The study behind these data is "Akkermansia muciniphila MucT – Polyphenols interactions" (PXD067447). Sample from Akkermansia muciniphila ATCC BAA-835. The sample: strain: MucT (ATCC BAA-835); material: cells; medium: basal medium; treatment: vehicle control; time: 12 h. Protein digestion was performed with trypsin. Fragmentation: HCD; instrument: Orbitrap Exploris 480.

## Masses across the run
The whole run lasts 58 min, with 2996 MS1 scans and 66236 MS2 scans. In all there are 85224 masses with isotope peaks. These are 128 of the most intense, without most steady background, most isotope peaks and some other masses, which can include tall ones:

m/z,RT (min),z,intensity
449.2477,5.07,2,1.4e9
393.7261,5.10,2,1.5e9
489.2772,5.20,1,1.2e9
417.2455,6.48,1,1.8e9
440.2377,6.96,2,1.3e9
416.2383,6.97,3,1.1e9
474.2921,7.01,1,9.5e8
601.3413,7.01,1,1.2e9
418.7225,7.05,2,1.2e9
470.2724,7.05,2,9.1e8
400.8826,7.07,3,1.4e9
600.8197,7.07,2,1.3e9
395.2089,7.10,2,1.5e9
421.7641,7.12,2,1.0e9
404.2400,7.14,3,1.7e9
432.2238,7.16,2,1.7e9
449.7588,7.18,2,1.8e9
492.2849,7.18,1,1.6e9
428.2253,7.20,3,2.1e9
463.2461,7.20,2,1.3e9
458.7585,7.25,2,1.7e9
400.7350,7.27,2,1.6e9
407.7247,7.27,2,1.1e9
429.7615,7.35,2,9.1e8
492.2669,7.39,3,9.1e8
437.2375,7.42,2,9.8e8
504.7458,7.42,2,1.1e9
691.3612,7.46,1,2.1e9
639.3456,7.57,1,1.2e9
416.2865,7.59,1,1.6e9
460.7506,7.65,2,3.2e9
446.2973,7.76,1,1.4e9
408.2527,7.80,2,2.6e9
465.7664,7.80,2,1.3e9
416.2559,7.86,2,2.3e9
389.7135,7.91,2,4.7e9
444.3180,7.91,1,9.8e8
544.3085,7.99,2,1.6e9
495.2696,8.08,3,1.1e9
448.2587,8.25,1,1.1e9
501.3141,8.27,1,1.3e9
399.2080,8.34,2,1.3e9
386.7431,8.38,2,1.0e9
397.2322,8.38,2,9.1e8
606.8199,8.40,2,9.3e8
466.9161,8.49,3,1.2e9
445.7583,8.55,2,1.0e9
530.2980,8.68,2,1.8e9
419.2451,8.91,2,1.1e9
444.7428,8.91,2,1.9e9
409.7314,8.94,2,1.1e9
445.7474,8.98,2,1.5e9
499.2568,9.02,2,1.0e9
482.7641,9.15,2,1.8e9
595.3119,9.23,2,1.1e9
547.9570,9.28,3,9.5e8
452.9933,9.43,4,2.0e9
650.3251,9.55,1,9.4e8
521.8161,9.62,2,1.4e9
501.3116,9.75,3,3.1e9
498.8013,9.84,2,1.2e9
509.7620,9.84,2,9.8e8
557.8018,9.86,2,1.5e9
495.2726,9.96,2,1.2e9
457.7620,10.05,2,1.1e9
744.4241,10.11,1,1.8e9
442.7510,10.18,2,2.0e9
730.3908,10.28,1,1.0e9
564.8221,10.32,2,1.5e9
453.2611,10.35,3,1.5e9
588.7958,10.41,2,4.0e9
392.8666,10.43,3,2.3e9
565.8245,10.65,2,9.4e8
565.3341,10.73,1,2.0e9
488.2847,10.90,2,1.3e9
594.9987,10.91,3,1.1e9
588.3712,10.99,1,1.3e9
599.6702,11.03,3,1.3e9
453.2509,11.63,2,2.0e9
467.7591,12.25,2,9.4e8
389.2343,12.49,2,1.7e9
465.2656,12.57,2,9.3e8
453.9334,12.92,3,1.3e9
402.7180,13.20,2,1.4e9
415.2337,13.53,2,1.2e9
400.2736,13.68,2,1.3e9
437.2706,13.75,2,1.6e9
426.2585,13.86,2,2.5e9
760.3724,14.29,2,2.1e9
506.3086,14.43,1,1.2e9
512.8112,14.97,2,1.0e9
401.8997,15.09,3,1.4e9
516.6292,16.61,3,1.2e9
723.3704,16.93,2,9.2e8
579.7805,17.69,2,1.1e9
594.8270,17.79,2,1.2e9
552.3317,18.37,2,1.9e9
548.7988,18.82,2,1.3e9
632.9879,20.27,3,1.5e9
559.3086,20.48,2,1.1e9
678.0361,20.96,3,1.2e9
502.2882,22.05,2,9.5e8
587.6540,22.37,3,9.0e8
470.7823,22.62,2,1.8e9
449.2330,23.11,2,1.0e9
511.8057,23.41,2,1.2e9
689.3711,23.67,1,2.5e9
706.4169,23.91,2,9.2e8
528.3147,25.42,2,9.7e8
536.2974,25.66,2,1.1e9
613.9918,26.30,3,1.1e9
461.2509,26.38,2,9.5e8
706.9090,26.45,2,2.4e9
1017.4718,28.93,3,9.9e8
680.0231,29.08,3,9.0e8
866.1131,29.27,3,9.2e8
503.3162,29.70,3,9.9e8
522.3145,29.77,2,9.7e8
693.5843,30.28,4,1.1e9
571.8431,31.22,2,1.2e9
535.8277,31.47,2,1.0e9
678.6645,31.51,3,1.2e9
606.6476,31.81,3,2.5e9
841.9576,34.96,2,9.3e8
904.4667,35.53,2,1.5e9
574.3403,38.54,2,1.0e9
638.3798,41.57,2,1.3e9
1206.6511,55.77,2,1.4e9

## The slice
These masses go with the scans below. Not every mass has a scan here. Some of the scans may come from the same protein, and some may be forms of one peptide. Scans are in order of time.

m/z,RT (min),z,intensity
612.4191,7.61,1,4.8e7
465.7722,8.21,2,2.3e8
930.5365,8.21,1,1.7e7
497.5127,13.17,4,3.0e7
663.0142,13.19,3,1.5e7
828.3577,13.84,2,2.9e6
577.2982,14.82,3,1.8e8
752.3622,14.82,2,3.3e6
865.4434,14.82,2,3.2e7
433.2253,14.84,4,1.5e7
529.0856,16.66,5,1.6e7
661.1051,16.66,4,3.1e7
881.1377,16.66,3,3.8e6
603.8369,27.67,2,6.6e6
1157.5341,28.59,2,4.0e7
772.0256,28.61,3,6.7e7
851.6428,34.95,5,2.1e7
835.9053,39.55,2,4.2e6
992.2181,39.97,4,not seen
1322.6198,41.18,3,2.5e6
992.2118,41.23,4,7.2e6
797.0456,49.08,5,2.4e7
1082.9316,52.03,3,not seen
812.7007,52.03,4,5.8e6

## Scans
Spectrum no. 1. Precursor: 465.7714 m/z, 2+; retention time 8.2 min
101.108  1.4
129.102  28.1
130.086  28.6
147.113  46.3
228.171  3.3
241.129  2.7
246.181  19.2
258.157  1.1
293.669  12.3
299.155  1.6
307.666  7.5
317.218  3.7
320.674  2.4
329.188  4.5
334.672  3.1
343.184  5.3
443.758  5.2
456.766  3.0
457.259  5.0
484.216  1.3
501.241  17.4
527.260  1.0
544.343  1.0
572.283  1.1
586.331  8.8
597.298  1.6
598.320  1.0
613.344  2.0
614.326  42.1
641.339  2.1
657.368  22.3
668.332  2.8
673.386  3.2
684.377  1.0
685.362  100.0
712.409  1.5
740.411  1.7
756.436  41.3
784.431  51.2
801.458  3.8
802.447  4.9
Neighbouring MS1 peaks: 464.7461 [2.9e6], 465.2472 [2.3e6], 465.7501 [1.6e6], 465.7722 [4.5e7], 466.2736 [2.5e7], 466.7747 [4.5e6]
Ranked matches:
#1 TRENLAVK: near certain, 99%
Protein: Bifunctional purine biosynthesis protein PurH (purH, B2URE6)
What each peak is:
101.108 → immonium K
129.102 → y1-H2O
130.086 → y1-NH3
147.113 → y1
228.171 → y2-H2O
241.129 → b2-NH3
246.181 → y2
258.157 → b2
299.155 → b5-NH3++
307.666 → b5++
317.218 → y3
334.672 → b6-NH3++
343.184 → b6++
456.766 → parent-H2O++
457.259 → parent-NH3++
484.216 → b4-NH3
501.241 → b4
544.343 → y5
586.331 → a5
597.298 → b5-NH3
614.326 → b5
657.368 → a6
668.332 → b6-NH3
673.386 → y6
685.362 → b6
756.436 → a7
784.431 → b7

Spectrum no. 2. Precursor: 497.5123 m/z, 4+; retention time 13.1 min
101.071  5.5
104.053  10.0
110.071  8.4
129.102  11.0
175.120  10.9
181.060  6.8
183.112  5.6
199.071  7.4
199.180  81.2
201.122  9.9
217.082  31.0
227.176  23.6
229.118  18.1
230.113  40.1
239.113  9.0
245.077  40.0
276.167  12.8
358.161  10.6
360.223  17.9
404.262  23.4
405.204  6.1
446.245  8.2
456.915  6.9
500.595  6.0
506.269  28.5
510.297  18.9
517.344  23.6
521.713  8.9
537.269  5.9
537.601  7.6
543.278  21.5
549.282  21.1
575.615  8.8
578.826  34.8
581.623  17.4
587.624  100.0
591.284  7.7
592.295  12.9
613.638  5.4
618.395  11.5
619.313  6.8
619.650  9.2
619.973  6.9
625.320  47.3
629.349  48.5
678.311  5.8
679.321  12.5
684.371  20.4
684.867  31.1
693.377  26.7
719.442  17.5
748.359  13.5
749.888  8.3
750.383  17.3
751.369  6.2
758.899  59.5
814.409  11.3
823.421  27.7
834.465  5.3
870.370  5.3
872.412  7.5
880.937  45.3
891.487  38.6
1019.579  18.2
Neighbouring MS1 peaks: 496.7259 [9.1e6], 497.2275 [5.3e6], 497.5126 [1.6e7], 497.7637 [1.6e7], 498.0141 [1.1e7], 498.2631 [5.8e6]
Ranked matches:
#1 ILDEMQTHKGDTTLKTR: near certain, 99%
Protein: Bifunctional purine biosynthesis protein PurH (purH, B2URE6)
What each peak is:
101.071 → immonium Q
104.053 → immonium M
110.071 → immonium H
175.120 → y1
199.071 → int DT-H2O
199.180 → a2
201.122 → int LD-CO
217.082 → int DT
227.176 → b2
229.118 → int LD
230.113 → int QT
239.113 → int TH
245.077 → int DE
276.167 → y2
358.161 → int LDE
360.223 → y6++
404.262 → y3
446.245 → y8++
506.269 → y13+++
510.297 → y9++
517.344 → y4
549.282 → y14+++
578.826 → y10++
587.624 → y15+++
618.395 → y5
625.320 → y16+++
629.349 → y11++
684.371 → y12-H2O++
684.867 → y12-NH3++
693.377 → y12++
719.442 → y6
749.888 → y13-H2O++
750.383 → y13-NH3++
758.899 → y13++
814.409 → y14-H2O++
823.421 → y14++
834.465 → y7
880.937 → y15++
891.487 → y8
1019.579 → y9

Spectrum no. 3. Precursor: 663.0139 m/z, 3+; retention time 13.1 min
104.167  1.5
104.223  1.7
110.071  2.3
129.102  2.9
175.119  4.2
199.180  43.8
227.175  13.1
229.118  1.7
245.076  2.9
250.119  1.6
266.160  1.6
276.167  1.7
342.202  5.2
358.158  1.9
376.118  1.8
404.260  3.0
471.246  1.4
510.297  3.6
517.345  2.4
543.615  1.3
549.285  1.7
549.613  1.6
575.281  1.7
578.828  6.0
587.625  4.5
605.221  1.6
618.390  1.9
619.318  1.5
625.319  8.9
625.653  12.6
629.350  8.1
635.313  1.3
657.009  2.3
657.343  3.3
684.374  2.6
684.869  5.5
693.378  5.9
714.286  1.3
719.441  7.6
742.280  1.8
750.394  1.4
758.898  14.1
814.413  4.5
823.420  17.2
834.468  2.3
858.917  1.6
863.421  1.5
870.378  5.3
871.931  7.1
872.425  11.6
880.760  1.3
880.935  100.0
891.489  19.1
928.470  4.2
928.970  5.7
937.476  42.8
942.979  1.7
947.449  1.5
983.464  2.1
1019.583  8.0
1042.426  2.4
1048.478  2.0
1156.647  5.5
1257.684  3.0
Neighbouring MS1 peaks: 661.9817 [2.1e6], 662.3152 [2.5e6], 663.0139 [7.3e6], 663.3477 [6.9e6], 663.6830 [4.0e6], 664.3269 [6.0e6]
Same neutral mass as scan 2, at another charge and at about the same time. Shared peaks include that scan's y11++, y12++, y13++, y14++, y14+++, y15++, y15+++ and y16+++.
Ranked matches:
#1 ILDEMQTHKGDTTLKTR: near certain, 99%
Protein: Bifunctional purine biosynthesis protein PurH (purH, B2URE6)
What each peak is:
110.071 → immonium H
175.119 → y1
199.180 → a2
227.175 → b2
229.118 → int LD
245.076 → int DE
266.160 → int HK
276.167 → y2
342.202 → b3
358.158 → int LDE
376.118 → int DEM
404.260 → y3
471.246 → b4
510.297 → y9++
517.345 → y4
549.285 → y14+++
578.828 → y10++
587.625 → y15+++
618.390 → y5
625.319 → y16+++
625.653 → y16+++ 13C
629.350 → y11++
657.009 → parent-H2O+++
657.343 → parent-NH3+++
684.374 → y12-H2O++
684.869 → y12-NH3++
693.378 → y12++
719.441 → y6
758.898 → y13++
814.413 → y14-H2O++
823.420 → y14++
834.468 → y7
871.931 → y15-H2O++
872.425 → y15-NH3++
880.935 → y15++
891.489 → y8
928.470 → y16-H2O++
928.970 → y16-NH3++
937.476 → y16++
1019.583 → y9
1156.647 → y10
1257.684 → y11

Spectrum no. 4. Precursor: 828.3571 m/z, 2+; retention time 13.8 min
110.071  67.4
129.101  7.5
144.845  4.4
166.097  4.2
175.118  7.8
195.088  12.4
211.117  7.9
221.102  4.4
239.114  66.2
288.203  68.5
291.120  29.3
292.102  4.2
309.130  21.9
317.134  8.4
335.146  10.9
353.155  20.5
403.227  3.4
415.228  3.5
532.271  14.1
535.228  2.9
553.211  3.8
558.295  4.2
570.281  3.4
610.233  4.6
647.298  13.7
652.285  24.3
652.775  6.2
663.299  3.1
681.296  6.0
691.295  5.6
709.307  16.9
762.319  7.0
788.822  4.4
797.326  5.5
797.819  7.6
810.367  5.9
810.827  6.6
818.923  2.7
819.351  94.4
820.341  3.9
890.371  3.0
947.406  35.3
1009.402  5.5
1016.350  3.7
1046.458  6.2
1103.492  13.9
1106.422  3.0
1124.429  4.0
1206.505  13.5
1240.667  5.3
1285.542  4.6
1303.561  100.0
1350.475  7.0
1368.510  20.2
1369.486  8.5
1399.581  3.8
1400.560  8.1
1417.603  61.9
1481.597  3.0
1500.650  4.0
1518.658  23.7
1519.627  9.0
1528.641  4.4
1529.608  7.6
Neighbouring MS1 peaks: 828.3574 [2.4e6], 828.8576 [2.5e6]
Ranked matches:
#1 HTNPCGVGQDDEDLR: near certain, 99%
Protein: Bifunctional purine biosynthesis protein PurH (purH, B2URE6)
What each peak is:
110.071 → immonium H
175.118 → y1
211.117 → a2
221.102 → b2-H2O
239.114 → b2
288.203 → y2
335.146 → b3-H2O
353.155 → b3
403.227 → y3
532.271 → y4
553.211 → b5
610.233 → b6
647.298 → y5
652.285 → y12++
691.295 → b7-H2O
709.307 → b7
762.319 → y6
819.351 → parent-H2O++
890.371 → y7
947.406 → y8
1009.402 → b10
1046.458 → y9
1103.492 → y10
1106.422 → b11-H2O
1124.429 → b11
1206.505 → y11
1285.542 → y12-H2O
1303.561 → y12
1350.475 → b13-H2O
1368.510 → b13
1399.581 → y13-H2O
1400.560 → y13-NH3
1417.603 → y13
1481.597 → b14
1500.650 → y14-H2O
1518.658 → y14

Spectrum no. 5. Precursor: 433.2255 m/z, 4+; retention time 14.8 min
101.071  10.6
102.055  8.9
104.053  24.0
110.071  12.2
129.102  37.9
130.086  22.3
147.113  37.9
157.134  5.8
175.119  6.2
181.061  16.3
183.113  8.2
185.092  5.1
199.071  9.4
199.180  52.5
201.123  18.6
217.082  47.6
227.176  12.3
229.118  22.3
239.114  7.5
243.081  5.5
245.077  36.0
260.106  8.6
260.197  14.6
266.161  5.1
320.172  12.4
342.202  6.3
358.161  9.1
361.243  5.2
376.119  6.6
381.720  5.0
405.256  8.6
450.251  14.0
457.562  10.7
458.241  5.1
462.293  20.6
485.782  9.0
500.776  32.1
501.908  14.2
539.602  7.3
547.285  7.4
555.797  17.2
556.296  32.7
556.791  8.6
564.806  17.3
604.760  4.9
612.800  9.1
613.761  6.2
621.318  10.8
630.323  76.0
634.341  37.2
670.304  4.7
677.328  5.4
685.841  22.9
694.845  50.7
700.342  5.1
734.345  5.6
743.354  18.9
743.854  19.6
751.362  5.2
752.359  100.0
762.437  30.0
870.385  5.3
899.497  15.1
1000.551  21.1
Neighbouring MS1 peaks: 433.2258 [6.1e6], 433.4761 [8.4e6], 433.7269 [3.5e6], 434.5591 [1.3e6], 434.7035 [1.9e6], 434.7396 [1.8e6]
Relative to scan 3, this peptide measures about 257.15 Da lighter. Shared peaks include scan 3's b2 and b3. Moved by the same mass: scan 3's y3 to 147.113 (y1 here), y4 to 260.197 (y2 here), y5 to 361.243 (y3 here), y6 to 462.293 (y4 here), y8 to 634.341 (y6 here).
Ranked matches:
#1 ILDEMQTHKGDTTLK: near certain, 99%
Protein: Bifunctional purine biosynthesis protein PurH (purH, B2URE6)
What each peak is:
101.071 → immonium Q
102.055 → immonium E
104.053 → immonium M
110.071 → immonium H
129.102 → y1-H2O
130.086 → y1-NH3
147.113 → y1
199.071 → int DT-H2O
199.180 → a2
201.123 → int LD-CO
217.082 → int DT
227.176 → b2
229.118 → int LD
239.114 → int TH
245.077 → int DE
260.106 → int MQ
260.197 → y2
266.161 → int HK
342.202 → b3
358.161 → int LDE
361.243 → y3
376.119 → int DEM
381.720 → y7++
450.251 → y8++
462.293 → y4
500.776 → y9++
501.908 → y13+++
539.602 → y14+++
555.797 → y10-H2O++
556.296 → y10-NH3++
564.806 → y10++
621.318 → y11-H2O++
630.323 → y11++
634.341 → y6
685.841 → y12-H2O++
694.845 → y12++
743.354 → y13-H2O++
743.854 → y13-H2O++ 13C
752.359 → y13++
762.437 → y7
899.497 → y8
1000.551 → y9

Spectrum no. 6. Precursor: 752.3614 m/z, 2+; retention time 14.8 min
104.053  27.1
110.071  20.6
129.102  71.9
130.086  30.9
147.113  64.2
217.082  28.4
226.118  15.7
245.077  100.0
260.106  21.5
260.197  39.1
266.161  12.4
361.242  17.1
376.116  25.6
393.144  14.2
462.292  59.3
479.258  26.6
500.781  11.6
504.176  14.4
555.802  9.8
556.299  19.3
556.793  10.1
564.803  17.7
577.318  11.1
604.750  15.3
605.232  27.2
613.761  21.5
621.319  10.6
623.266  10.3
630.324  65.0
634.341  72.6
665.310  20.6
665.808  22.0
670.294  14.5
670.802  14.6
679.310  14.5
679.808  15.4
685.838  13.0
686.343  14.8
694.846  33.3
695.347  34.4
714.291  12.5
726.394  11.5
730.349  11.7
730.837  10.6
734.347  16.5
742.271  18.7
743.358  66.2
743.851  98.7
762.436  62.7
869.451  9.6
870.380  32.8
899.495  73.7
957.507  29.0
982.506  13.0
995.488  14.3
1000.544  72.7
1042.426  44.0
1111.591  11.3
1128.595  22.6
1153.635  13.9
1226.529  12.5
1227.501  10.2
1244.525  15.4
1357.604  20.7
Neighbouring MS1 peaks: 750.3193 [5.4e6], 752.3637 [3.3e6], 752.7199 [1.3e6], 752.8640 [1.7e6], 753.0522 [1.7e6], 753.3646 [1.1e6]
Against scan 5, this peptide measures about 226.16 Da lighter. The two peak together, so the shorter may have broken off the longer in the ion source. Recurring here: scan 5's y4, y6, y7, y8, y9, y10++, y11++ and y12++.
Ranked matches:
#1 DEMQTHKGDTTLK: near certain, 99%
Protein: Bifunctional purine biosynthesis protein PurH (purH, B2URE6)
What each peak is:
104.053 → immonium M
110.071 → immonium H
129.102 → y1-H2O
130.086 → y1-NH3
147.113 → y1
217.082 → a2
245.077 → b2
260.106 → int MQ
260.197 → y2
266.161 → int HK
361.242 → y3
376.116 → b3
462.292 → y4
504.176 → b4
555.802 → y10-H2O++
564.803 → y10++
577.318 → y5
613.761 → b11-H2O++
621.319 → y11-H2O++
630.324 → y11++
634.341 → y6
679.310 → b12++
679.808 → b12++ 13C
685.838 → y12-H2O++
686.343 → y12-H2O++ 13C
694.846 → y12++
695.347 → y12++ 13C
743.358 → parent-H2O++
743.851 → parent-NH3++
762.436 → y7
870.380 → b7
899.495 → y8
1000.544 → y9
1042.426 → b9
1128.595 → y10
1227.501 → b11-NH3
1244.525 → b11
1357.604 → b12

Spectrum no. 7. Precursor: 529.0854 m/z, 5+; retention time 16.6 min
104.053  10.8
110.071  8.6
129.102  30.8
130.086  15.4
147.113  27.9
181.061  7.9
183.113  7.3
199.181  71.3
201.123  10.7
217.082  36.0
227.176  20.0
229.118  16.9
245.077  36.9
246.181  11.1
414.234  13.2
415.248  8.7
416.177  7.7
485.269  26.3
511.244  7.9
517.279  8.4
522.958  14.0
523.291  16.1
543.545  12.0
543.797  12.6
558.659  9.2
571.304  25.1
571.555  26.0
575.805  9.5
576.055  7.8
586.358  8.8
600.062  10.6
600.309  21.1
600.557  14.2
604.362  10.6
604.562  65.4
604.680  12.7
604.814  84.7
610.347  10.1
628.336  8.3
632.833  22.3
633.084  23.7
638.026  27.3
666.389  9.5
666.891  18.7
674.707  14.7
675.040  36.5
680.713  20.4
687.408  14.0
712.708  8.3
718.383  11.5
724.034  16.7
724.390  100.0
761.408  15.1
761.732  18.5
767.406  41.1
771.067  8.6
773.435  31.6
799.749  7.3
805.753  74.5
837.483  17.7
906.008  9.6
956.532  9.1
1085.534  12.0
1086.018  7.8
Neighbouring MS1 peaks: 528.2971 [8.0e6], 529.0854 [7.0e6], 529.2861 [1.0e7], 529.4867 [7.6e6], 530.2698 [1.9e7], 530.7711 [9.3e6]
Against scan 2, this peptide measures about 654.37 Da heavier. The peaks in common include that scan's b2. Moved by the same mass, divided by the ion's charge: scan 2's y6++ to 687.408 (y12++ here), y8++ to 773.435 (y14++ here), y9++ to 837.483 (y15++ here), y10++ to 906.008 (y16++ here), y11++ to 956.532 (y17++ here).
Ranked matches:
#1 ILDEMQTHKGDTTLKTRENLAVK: near certain, 99%
Protein: Bifunctional purine biosynthesis protein PurH (purH, B2URE6)
What each peak is:
104.053 → immonium M
110.071 → immonium H
129.102 → y1-H2O
130.086 → y1-NH3
147.113 → y1
199.181 → a2
201.123 → int LD-CO
217.082 → int DT
227.176 → b2
229.118 → int LD
245.077 → int DE
246.181 → y2
415.248 → y7++
558.659 → y15+++
586.358 → y10++
638.026 → y17+++
680.713 → y18+++
687.408 → y12++
724.390 → y19+++
767.406 → y20+++
773.435 → y14++
805.753 → y21+++
837.483 → y15++
906.008 → y16++
956.532 → y17++

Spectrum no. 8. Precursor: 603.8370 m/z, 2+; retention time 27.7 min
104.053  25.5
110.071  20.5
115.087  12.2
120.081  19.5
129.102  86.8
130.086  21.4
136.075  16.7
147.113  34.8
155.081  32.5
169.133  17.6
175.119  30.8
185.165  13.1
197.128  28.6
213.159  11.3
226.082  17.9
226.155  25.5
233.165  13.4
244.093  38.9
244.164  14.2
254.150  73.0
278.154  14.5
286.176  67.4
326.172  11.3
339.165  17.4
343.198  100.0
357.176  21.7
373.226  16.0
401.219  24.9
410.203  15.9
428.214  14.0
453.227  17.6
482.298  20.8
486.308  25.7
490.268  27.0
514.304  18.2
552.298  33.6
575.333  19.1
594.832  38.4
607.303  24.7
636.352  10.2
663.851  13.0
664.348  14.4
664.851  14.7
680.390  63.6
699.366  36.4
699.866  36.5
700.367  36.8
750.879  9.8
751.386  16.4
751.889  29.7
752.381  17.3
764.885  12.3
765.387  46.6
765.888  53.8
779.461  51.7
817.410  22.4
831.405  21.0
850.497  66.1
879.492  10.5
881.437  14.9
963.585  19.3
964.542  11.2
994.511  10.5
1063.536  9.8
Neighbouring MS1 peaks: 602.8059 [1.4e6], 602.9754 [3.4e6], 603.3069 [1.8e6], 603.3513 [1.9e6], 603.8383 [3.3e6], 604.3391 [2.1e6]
Ranked matches:
#1 ENLAVKVFMR: near certain, 99%
Protein: Bifunctional purine biosynthesis protein PurH (purH, B2URE6)
What each peak is:
104.053 → immonium M
120.081 → immonium F
175.119 → y1
226.082 → b2-H2O
244.093 → b2
339.165 → b3-H2O
357.176 → b3
410.203 → b4-H2O
428.214 → b4
453.227 → y3
482.298 → y8++
552.298 → y4
594.832 → parent-H2O++
680.390 → y5
779.461 → y6
850.497 → y7
963.585 → y8

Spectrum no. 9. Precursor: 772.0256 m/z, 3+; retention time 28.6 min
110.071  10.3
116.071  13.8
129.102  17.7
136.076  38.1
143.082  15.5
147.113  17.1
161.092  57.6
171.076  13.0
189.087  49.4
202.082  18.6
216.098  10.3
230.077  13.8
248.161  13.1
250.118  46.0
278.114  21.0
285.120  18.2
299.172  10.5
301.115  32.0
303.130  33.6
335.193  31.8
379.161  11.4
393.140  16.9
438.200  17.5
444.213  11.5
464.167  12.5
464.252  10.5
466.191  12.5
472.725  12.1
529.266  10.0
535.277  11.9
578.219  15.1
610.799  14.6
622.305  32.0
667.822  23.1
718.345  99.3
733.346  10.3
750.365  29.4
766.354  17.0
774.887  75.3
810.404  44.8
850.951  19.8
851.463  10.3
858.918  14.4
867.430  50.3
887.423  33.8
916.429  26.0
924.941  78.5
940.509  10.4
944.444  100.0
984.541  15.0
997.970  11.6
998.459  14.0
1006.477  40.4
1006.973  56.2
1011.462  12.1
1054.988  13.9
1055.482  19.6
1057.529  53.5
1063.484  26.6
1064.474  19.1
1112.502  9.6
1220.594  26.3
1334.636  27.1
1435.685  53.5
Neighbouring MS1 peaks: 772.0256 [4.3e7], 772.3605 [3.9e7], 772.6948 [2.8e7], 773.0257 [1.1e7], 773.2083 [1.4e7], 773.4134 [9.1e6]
Ranked matches:
#1 TSNYDNAITNYLGHQSAESTK: near certain, 99%
Protein: Bifunctional purine biosynthesis protein PurH (purH, B2URE6)
What each peak is:
110.071 → immonium H
116.071 → y2-NH3++
129.102 → y1-H2O
136.076 → immonium Y
147.113 → y1
161.092 → a2
171.076 → b2-H2O
189.087 → b2
202.082 → int SN
216.098 → int TN
230.077 → int DN
248.161 → y2
250.118 → int NY-CO
278.114 → int NY
285.120 → b3-H2O
299.172 → int NAI
301.115 → int DNA
303.130 → b3
335.193 → y3
379.161 → int TNY
393.140 → int NYD
438.200 → a4
444.213 → y8++
466.191 → b4
472.725 → y9++
529.266 → y10++
535.277 → y5
610.799 → y11++
622.305 → y6
667.822 → y12++
718.345 → y13++
750.365 → y7
766.354 → parent-NH3+++
774.887 → y14++
810.404 → y15++
858.918 → y16-NH3++
867.430 → y16++
887.423 → y8
916.429 → y17-NH3++
924.941 → y17++
944.444 → y9
1006.477 → y18++
1006.973 → y18++ 13C
1054.988 → y19-NH3++
1055.482 → y19-NH3++ 13C
1057.529 → y10
1063.484 → y19++
1220.594 → y11
1334.636 → y12
1435.685 → y13

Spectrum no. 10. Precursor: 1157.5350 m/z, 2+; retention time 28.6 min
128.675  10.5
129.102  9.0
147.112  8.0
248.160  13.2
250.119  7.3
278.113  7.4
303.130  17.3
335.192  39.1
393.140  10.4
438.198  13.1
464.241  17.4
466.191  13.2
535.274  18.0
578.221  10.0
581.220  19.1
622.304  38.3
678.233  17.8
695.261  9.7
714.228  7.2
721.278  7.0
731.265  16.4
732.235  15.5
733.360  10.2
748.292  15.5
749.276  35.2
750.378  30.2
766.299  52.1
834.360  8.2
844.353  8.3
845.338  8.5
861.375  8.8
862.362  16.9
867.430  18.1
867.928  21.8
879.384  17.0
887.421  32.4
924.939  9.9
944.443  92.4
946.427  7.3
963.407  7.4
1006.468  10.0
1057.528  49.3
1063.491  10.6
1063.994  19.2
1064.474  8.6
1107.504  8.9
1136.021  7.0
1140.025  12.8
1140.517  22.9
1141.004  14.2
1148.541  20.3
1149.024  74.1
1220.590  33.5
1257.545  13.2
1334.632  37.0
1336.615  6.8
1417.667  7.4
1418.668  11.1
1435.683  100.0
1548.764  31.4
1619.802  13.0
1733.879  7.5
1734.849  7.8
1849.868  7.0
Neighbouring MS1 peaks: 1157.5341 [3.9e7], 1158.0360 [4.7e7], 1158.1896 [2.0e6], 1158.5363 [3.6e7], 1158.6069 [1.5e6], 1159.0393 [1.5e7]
Same neutral mass as scan 9, in a different charge state and at about the same time. The peaks in common include that scan's y10, y11, y12, y13, y16++, y17++, y18++ and y19++.
Ranked matches:
#1 TSNYDNAITNYLGHQSAESTK: near certain, 99%
Protein: Bifunctional purine biosynthesis protein PurH (purH, B2URE6)
What each peak is:
129.102 → y1-H2O
147.112 → y1
248.160 → y2
250.119 → int NY-CO
278.113 → int NY
303.130 → b3
335.192 → y3
393.140 → int NYD
438.198 → a4
466.191 → b4
535.274 → y5
581.220 → b5
622.304 → y6
678.233 → b6-NH3
695.261 → b6
748.292 → b7-H2O
749.276 → b7-NH3
766.299 → b7
861.375 → b8-H2O
862.362 → b8-NH3
867.430 → y16++
867.928 → y16++ 13C
879.384 → b8
887.421 → y8
924.939 → y17++
944.443 → y9
963.407 → b9-NH3
1006.468 → y18++
1057.528 → y10
1063.491 → y19++
1063.994 → y19++ 13C
1149.024 → parent-NH3++
1220.590 → y11
1257.545 → b11
1334.632 → y12
1417.667 → y13-H2O
1418.668 → y13-H2O 13C
1435.683 → y13
1548.764 → y14
1619.802 → y15

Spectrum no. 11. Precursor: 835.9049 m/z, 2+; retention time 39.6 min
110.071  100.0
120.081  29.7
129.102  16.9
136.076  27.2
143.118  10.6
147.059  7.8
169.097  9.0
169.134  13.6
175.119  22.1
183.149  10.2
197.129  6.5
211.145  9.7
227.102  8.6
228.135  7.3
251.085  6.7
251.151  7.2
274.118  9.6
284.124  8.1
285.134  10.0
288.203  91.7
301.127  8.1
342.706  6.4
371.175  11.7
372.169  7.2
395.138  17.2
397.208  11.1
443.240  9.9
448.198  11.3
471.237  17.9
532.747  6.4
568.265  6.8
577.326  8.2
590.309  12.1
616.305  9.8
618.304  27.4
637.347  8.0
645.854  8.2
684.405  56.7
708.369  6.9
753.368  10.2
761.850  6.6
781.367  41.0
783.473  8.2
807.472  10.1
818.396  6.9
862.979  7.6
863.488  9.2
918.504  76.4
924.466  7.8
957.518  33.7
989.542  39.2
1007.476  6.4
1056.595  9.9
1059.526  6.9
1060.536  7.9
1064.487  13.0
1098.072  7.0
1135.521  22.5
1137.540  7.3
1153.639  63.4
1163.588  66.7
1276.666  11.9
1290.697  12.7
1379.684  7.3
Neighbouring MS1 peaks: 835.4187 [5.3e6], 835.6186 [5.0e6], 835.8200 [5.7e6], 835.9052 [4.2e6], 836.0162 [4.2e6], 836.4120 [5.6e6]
Ranked matches:
#1 GSFCIC(pam)APLYQELR: very likely, 90%
Protein: Bifunctional purine biosynthesis protein PurH (purH, B2URE6)
What each peak is:
120.081 → immonium F
136.076 → immonium Y
175.119 → y1
274.118 → b3-H2O
288.203 → y2
395.138 → b4
708.369 → y5
918.504 → y7
989.542 → y8
1163.588 → y9
1276.666 → y10
1379.684 → y11

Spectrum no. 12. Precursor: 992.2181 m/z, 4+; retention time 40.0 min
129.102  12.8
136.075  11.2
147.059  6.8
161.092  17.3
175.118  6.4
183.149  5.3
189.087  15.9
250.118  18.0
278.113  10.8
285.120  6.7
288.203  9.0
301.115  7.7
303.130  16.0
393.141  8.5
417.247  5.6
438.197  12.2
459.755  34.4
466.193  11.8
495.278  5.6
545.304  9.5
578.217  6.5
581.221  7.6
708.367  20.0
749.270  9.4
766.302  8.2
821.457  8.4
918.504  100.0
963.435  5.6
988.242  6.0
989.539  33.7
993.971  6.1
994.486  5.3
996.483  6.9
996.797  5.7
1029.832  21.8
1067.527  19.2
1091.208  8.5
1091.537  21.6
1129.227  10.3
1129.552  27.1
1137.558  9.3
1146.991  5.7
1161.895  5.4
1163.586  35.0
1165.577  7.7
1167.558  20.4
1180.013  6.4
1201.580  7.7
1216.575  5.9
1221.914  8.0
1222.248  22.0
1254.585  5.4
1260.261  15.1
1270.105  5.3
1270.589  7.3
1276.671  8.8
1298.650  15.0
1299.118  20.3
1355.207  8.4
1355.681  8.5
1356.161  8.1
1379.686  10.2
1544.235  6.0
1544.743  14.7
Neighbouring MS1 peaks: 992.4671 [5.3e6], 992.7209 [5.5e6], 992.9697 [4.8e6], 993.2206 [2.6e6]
Against scan 11, this peptide measures about 2295.05 Da heavier. Shared peaks include scan 11's y1, y2, y5, y7, y8, y9, y10 and y11.
Ranked matches:
#1 TSNYDNAITNYLGHQSAESTKGSFCIC(pam)APLYQELR: very likely, 90%
Protein: Bifunctional purine biosynthesis protein PurH (purH, B2URE6)
What each peak is:
136.075 → immonium Y
161.092 → a2
175.118 → y1
189.087 → b2
250.118 → int NY-CO
278.113 → int NY
285.120 → b3-H2O
288.203 → y2
301.115 → int DNA
303.130 → b3
393.141 → int NYD
417.247 → y3
438.197 → a4
459.755 → y7++
466.193 → b4
495.278 → y8++
545.304 → y4
581.221 → b5
708.367 → y5
749.270 → b7-NH3
766.302 → b7
821.457 → y6
918.504 → y7
989.539 → y8
1029.832 → y27+++
1067.527 → y28+++
1091.208 → y29+++
1091.537 → y29+++ 13C
1129.227 → y30+++
1129.552 → y30+++ 13C
1137.558 → y20++
1163.586 → y9
1167.558 → y31+++
1201.580 → y21++
1221.914 → y32+++
1222.248 → y32+++ 13C
1270.105 → y22++
1276.671 → y10
1379.686 → y11
1544.235 → y27++
1544.743 → y27++ 13C

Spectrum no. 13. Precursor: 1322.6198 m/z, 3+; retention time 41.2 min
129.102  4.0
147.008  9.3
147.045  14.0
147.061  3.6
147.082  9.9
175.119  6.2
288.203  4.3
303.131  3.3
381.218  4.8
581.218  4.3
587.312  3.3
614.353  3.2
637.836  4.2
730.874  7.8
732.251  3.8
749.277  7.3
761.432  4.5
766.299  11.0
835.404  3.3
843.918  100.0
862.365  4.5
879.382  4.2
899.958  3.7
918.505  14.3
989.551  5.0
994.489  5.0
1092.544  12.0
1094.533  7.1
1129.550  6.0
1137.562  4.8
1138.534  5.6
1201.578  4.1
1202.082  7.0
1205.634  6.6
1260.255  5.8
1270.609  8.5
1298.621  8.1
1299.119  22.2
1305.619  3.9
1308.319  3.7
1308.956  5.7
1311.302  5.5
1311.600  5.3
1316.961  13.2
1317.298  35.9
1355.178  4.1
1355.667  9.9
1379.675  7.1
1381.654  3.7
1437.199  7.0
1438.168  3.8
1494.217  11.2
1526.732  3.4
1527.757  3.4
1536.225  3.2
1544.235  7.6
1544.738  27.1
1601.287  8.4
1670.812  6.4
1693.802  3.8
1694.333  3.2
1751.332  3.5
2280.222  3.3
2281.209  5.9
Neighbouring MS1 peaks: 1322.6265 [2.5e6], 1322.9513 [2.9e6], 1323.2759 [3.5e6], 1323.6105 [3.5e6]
The same neutral mass as scan 12, in a different charge state. A modification may sit on another residue here, which would move the fragments between the two sites. The peaks in common include scan 12's y1, y2, y7, y8, y11, y20++, y21++ and y27++.
Ranked matches:
#1 TSNYDNAITNYLGHQSAESTKGSFC(pam)ICAPLYQELR: very likely, 90%
Protein: Bifunctional purine biosynthesis protein PurH (purH, B2URE6)
What each peak is:
175.119 → y1
288.203 → y2
303.131 → b3
581.218 → b5
749.277 → b7-NH3
766.299 → b7
862.365 → b8-NH3
879.382 → b8
899.958 → y15++
918.505 → y7
989.551 → y8
1092.544 → y9
1137.562 → y20++
1201.578 → y21++
1202.082 → y21++ 13C
1205.634 → y10
1298.621 → y23++
1299.119 → y23++ 13C
1316.961 → parent-NH3+++
1317.298 → parent-NH3+++ 13C
1355.178 → y24++
1379.675 → y11
1526.732 → y12
1544.235 → y27++
1544.738 → y27++ 13C
1670.812 → y14

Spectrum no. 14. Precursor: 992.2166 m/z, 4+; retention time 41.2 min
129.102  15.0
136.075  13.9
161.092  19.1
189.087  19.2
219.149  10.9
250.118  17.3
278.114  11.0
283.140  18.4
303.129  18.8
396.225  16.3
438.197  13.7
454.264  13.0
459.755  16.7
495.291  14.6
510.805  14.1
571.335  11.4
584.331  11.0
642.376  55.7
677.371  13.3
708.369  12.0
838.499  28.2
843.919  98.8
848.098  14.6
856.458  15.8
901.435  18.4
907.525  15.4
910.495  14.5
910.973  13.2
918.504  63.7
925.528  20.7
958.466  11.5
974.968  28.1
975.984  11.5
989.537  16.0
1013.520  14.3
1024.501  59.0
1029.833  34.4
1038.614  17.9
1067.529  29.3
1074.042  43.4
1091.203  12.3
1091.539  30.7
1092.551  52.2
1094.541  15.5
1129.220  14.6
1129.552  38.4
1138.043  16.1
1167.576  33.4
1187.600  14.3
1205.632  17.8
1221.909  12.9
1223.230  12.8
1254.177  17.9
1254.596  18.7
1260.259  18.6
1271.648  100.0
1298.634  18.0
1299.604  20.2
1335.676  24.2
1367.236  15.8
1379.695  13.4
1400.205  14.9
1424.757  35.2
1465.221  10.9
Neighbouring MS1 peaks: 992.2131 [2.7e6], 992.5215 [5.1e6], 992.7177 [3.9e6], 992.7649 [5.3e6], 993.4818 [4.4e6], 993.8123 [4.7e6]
Ranked matches:
#1 TSNYDNAITNYLGHQSAESTKGSFC(pam)ICAPLYQELR: long shot, 30%
#2 another sequence or form: likely, 70%
Protein: Bifunctional purine biosynthesis protein PurH (purH, B2URE6), if the peptide is right
What each peak is:
136.075 → immonium Y
161.092 → a2
189.087 → b2
303.129 → b3
459.755 → y7++
708.369 → y5
918.504 → y7
989.537 → y8
1029.833 → y27+++
1067.529 → y28+++
1091.203 → y29+++
1091.539 → y29+++ 13C
1092.551 → y9
1129.220 → y30+++
1129.552 → y30+++ 13C
1167.576 → y31+++
1205.632 → y10
1221.909 → y32+++
1298.634 → y23++
1379.695 → y11

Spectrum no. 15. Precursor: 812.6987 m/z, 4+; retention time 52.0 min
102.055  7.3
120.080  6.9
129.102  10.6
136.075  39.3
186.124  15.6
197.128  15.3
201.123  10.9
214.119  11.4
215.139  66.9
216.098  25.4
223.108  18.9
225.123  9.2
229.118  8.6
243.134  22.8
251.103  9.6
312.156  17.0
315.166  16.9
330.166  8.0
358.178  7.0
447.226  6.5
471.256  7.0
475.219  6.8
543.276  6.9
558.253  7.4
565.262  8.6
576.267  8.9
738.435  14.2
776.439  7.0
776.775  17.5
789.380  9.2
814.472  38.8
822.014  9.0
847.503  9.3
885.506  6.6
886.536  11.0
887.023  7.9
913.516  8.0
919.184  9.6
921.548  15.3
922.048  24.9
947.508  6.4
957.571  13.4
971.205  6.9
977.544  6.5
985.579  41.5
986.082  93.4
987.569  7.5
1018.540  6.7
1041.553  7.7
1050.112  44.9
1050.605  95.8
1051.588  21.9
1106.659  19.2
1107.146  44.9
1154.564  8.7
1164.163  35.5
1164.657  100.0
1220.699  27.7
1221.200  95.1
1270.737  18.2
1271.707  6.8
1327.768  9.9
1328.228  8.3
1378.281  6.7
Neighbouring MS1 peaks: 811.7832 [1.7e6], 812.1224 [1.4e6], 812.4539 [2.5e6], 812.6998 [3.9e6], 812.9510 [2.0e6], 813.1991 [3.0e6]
Ranked matches:
#1 ELSYTNVLDIEGAAELITQ(deam)FRRPTVGILK: likely, 80%
#2 another sequence or form: long shot, 20%
Protein: Bifunctional purine biosynthesis protein PurH (purH, B2URE6), if the peptide is right
What each peak is:
102.055 → a1
120.080 → immonium F
129.102 → y1-H2O
136.075 → immonium Y
186.124 → int NV-CO
201.123 → int LS
214.119 → int NV
215.139 → a2
216.098 → int TN
223.108 → int SY-CO
225.123 → b2-H2O
229.118 → int LD
243.134 → b2
251.103 → int SY
312.156 → b3-H2O
330.166 → b3
475.219 → b4-H2O
576.267 → b5-H2O
738.435 → y20+++
776.775 → y21+++
789.380 → b7-H2O
814.472 → y22+++
822.014 → y14++
847.503 → y23+++
885.506 → y24+++
886.536 → y15++
919.184 → y25+++
922.048 → y16++
957.571 → y17++
986.082 → y18++
1050.605 → y19++
1107.146 → y20++
1164.657 → y21++
1221.200 → y22++
1270.737 → y23++
1327.768 → y24++
1378.281 → y25++

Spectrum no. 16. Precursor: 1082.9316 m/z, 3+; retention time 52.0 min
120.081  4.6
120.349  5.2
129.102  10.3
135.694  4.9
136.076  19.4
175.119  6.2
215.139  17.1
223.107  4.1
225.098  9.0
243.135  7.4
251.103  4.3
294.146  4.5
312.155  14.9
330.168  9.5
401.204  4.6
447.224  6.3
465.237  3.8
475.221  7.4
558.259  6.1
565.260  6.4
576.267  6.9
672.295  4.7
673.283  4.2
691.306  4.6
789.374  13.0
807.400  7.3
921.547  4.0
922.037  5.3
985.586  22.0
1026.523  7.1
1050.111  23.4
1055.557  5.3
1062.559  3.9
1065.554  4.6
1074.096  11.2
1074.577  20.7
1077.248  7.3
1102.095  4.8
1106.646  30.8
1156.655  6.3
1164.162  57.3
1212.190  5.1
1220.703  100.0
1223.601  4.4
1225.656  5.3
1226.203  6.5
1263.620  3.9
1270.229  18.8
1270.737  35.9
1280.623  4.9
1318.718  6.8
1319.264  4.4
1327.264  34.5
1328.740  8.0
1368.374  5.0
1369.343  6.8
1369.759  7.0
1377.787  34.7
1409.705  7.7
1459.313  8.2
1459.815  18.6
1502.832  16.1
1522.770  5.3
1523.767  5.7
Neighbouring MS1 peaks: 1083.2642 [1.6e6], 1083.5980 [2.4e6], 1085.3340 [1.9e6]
Ranked matches:
#1 ELSYTNVLDIEGAAELITQFRRPTVGILK: very likely, 90%
Protein: Bifunctional purine biosynthesis protein PurH (purH, B2URE6)
What each peak is:
120.081 → immonium F
129.102 → y1-H2O
136.076 → immonium Y
215.139 → a2
223.107 → int SY-CO
243.135 → b2
251.103 → int SY
312.155 → b3-H2O
330.168 → b3
465.237 → int LSYT
475.221 → b4-H2O
576.267 → b5-H2O
789.374 → b7-H2O
807.400 → b7
921.547 → y16++
985.586 → y18++
1050.111 → y19++
1077.248 → parent-NH3+++
1106.646 → y20++
1164.162 → y21++
1212.190 → y22-NH3++
1220.703 → y22++
1270.229 → y23++
1270.737 → y23++ 13C
1327.264 → y24++
1377.787 → y25++
1459.313 → y26++
1459.815 → y26++ 13C
1502.832 → y27++

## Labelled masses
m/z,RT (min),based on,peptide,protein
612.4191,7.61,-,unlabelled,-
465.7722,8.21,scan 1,TRENLAVK,purH
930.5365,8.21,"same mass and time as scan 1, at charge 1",TRENLAVK,purH
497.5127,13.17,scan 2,ILDEMQTHKGDTTLKTR,purH
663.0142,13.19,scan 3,ILDEMQTHKGDTTLKTR,purH
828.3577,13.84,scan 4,HTNPCGVGQDDEDLR,purH
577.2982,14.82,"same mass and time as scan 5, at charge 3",ILDEMQTHKGDTTLK,purH
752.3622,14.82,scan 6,DEMQTHKGDTTLK,purH
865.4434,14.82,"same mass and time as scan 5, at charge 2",ILDEMQTHKGDTTLK,purH
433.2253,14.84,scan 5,ILDEMQTHKGDTTLK,purH
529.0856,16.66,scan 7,ILDEMQTHKGDTTLKTRENLAVK,purH
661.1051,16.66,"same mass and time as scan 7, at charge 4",ILDEMQTHKGDTTLKTRENLAVK,purH
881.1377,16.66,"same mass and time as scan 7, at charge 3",ILDEMQTHKGDTTLKTRENLAVK,purH
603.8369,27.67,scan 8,ENLAVKVFMR,purH
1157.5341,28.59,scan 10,TSNYDNAITNYLGHQSAESTK,purH
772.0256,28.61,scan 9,TSNYDNAITNYLGHQSAESTK,purH
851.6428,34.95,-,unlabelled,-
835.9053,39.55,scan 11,GSFCIC(pam)APLYQELR,purH
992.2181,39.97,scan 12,TSNYDNAITNYLGHQSAESTKGSFCIC(pam)APLYQELR,purH
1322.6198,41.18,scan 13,TSNYDNAITNYLGHQSAESTKGSFC(pam)ICAPLYQELR,purH
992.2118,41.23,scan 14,TSNYDNAITNYLGHQSAESTKGSFC(pam)ICAPLYQELR (only a guess),"purH, if the peptide is right"
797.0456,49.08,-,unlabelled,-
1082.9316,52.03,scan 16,ELSYTNVLDIEGAAELITQFRRPTVGILK,purH
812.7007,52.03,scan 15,ELSYTNVLDIEGAAELITQ(deam)FRRPTVGILK (uncertain),"purH, if the peptide is right"

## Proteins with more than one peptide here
- Scans 1, 2, 3, 4, 5, 6, 7, 8, 9, 10, 11, 12, 13 and 16: 11 peptides of Bifunctional purine biosynthesis protein PurH (purH, B2URE6). These scans cover residues 154-215 and 241-284 of its 515 residues. Scans 14 and 15 may belong here too.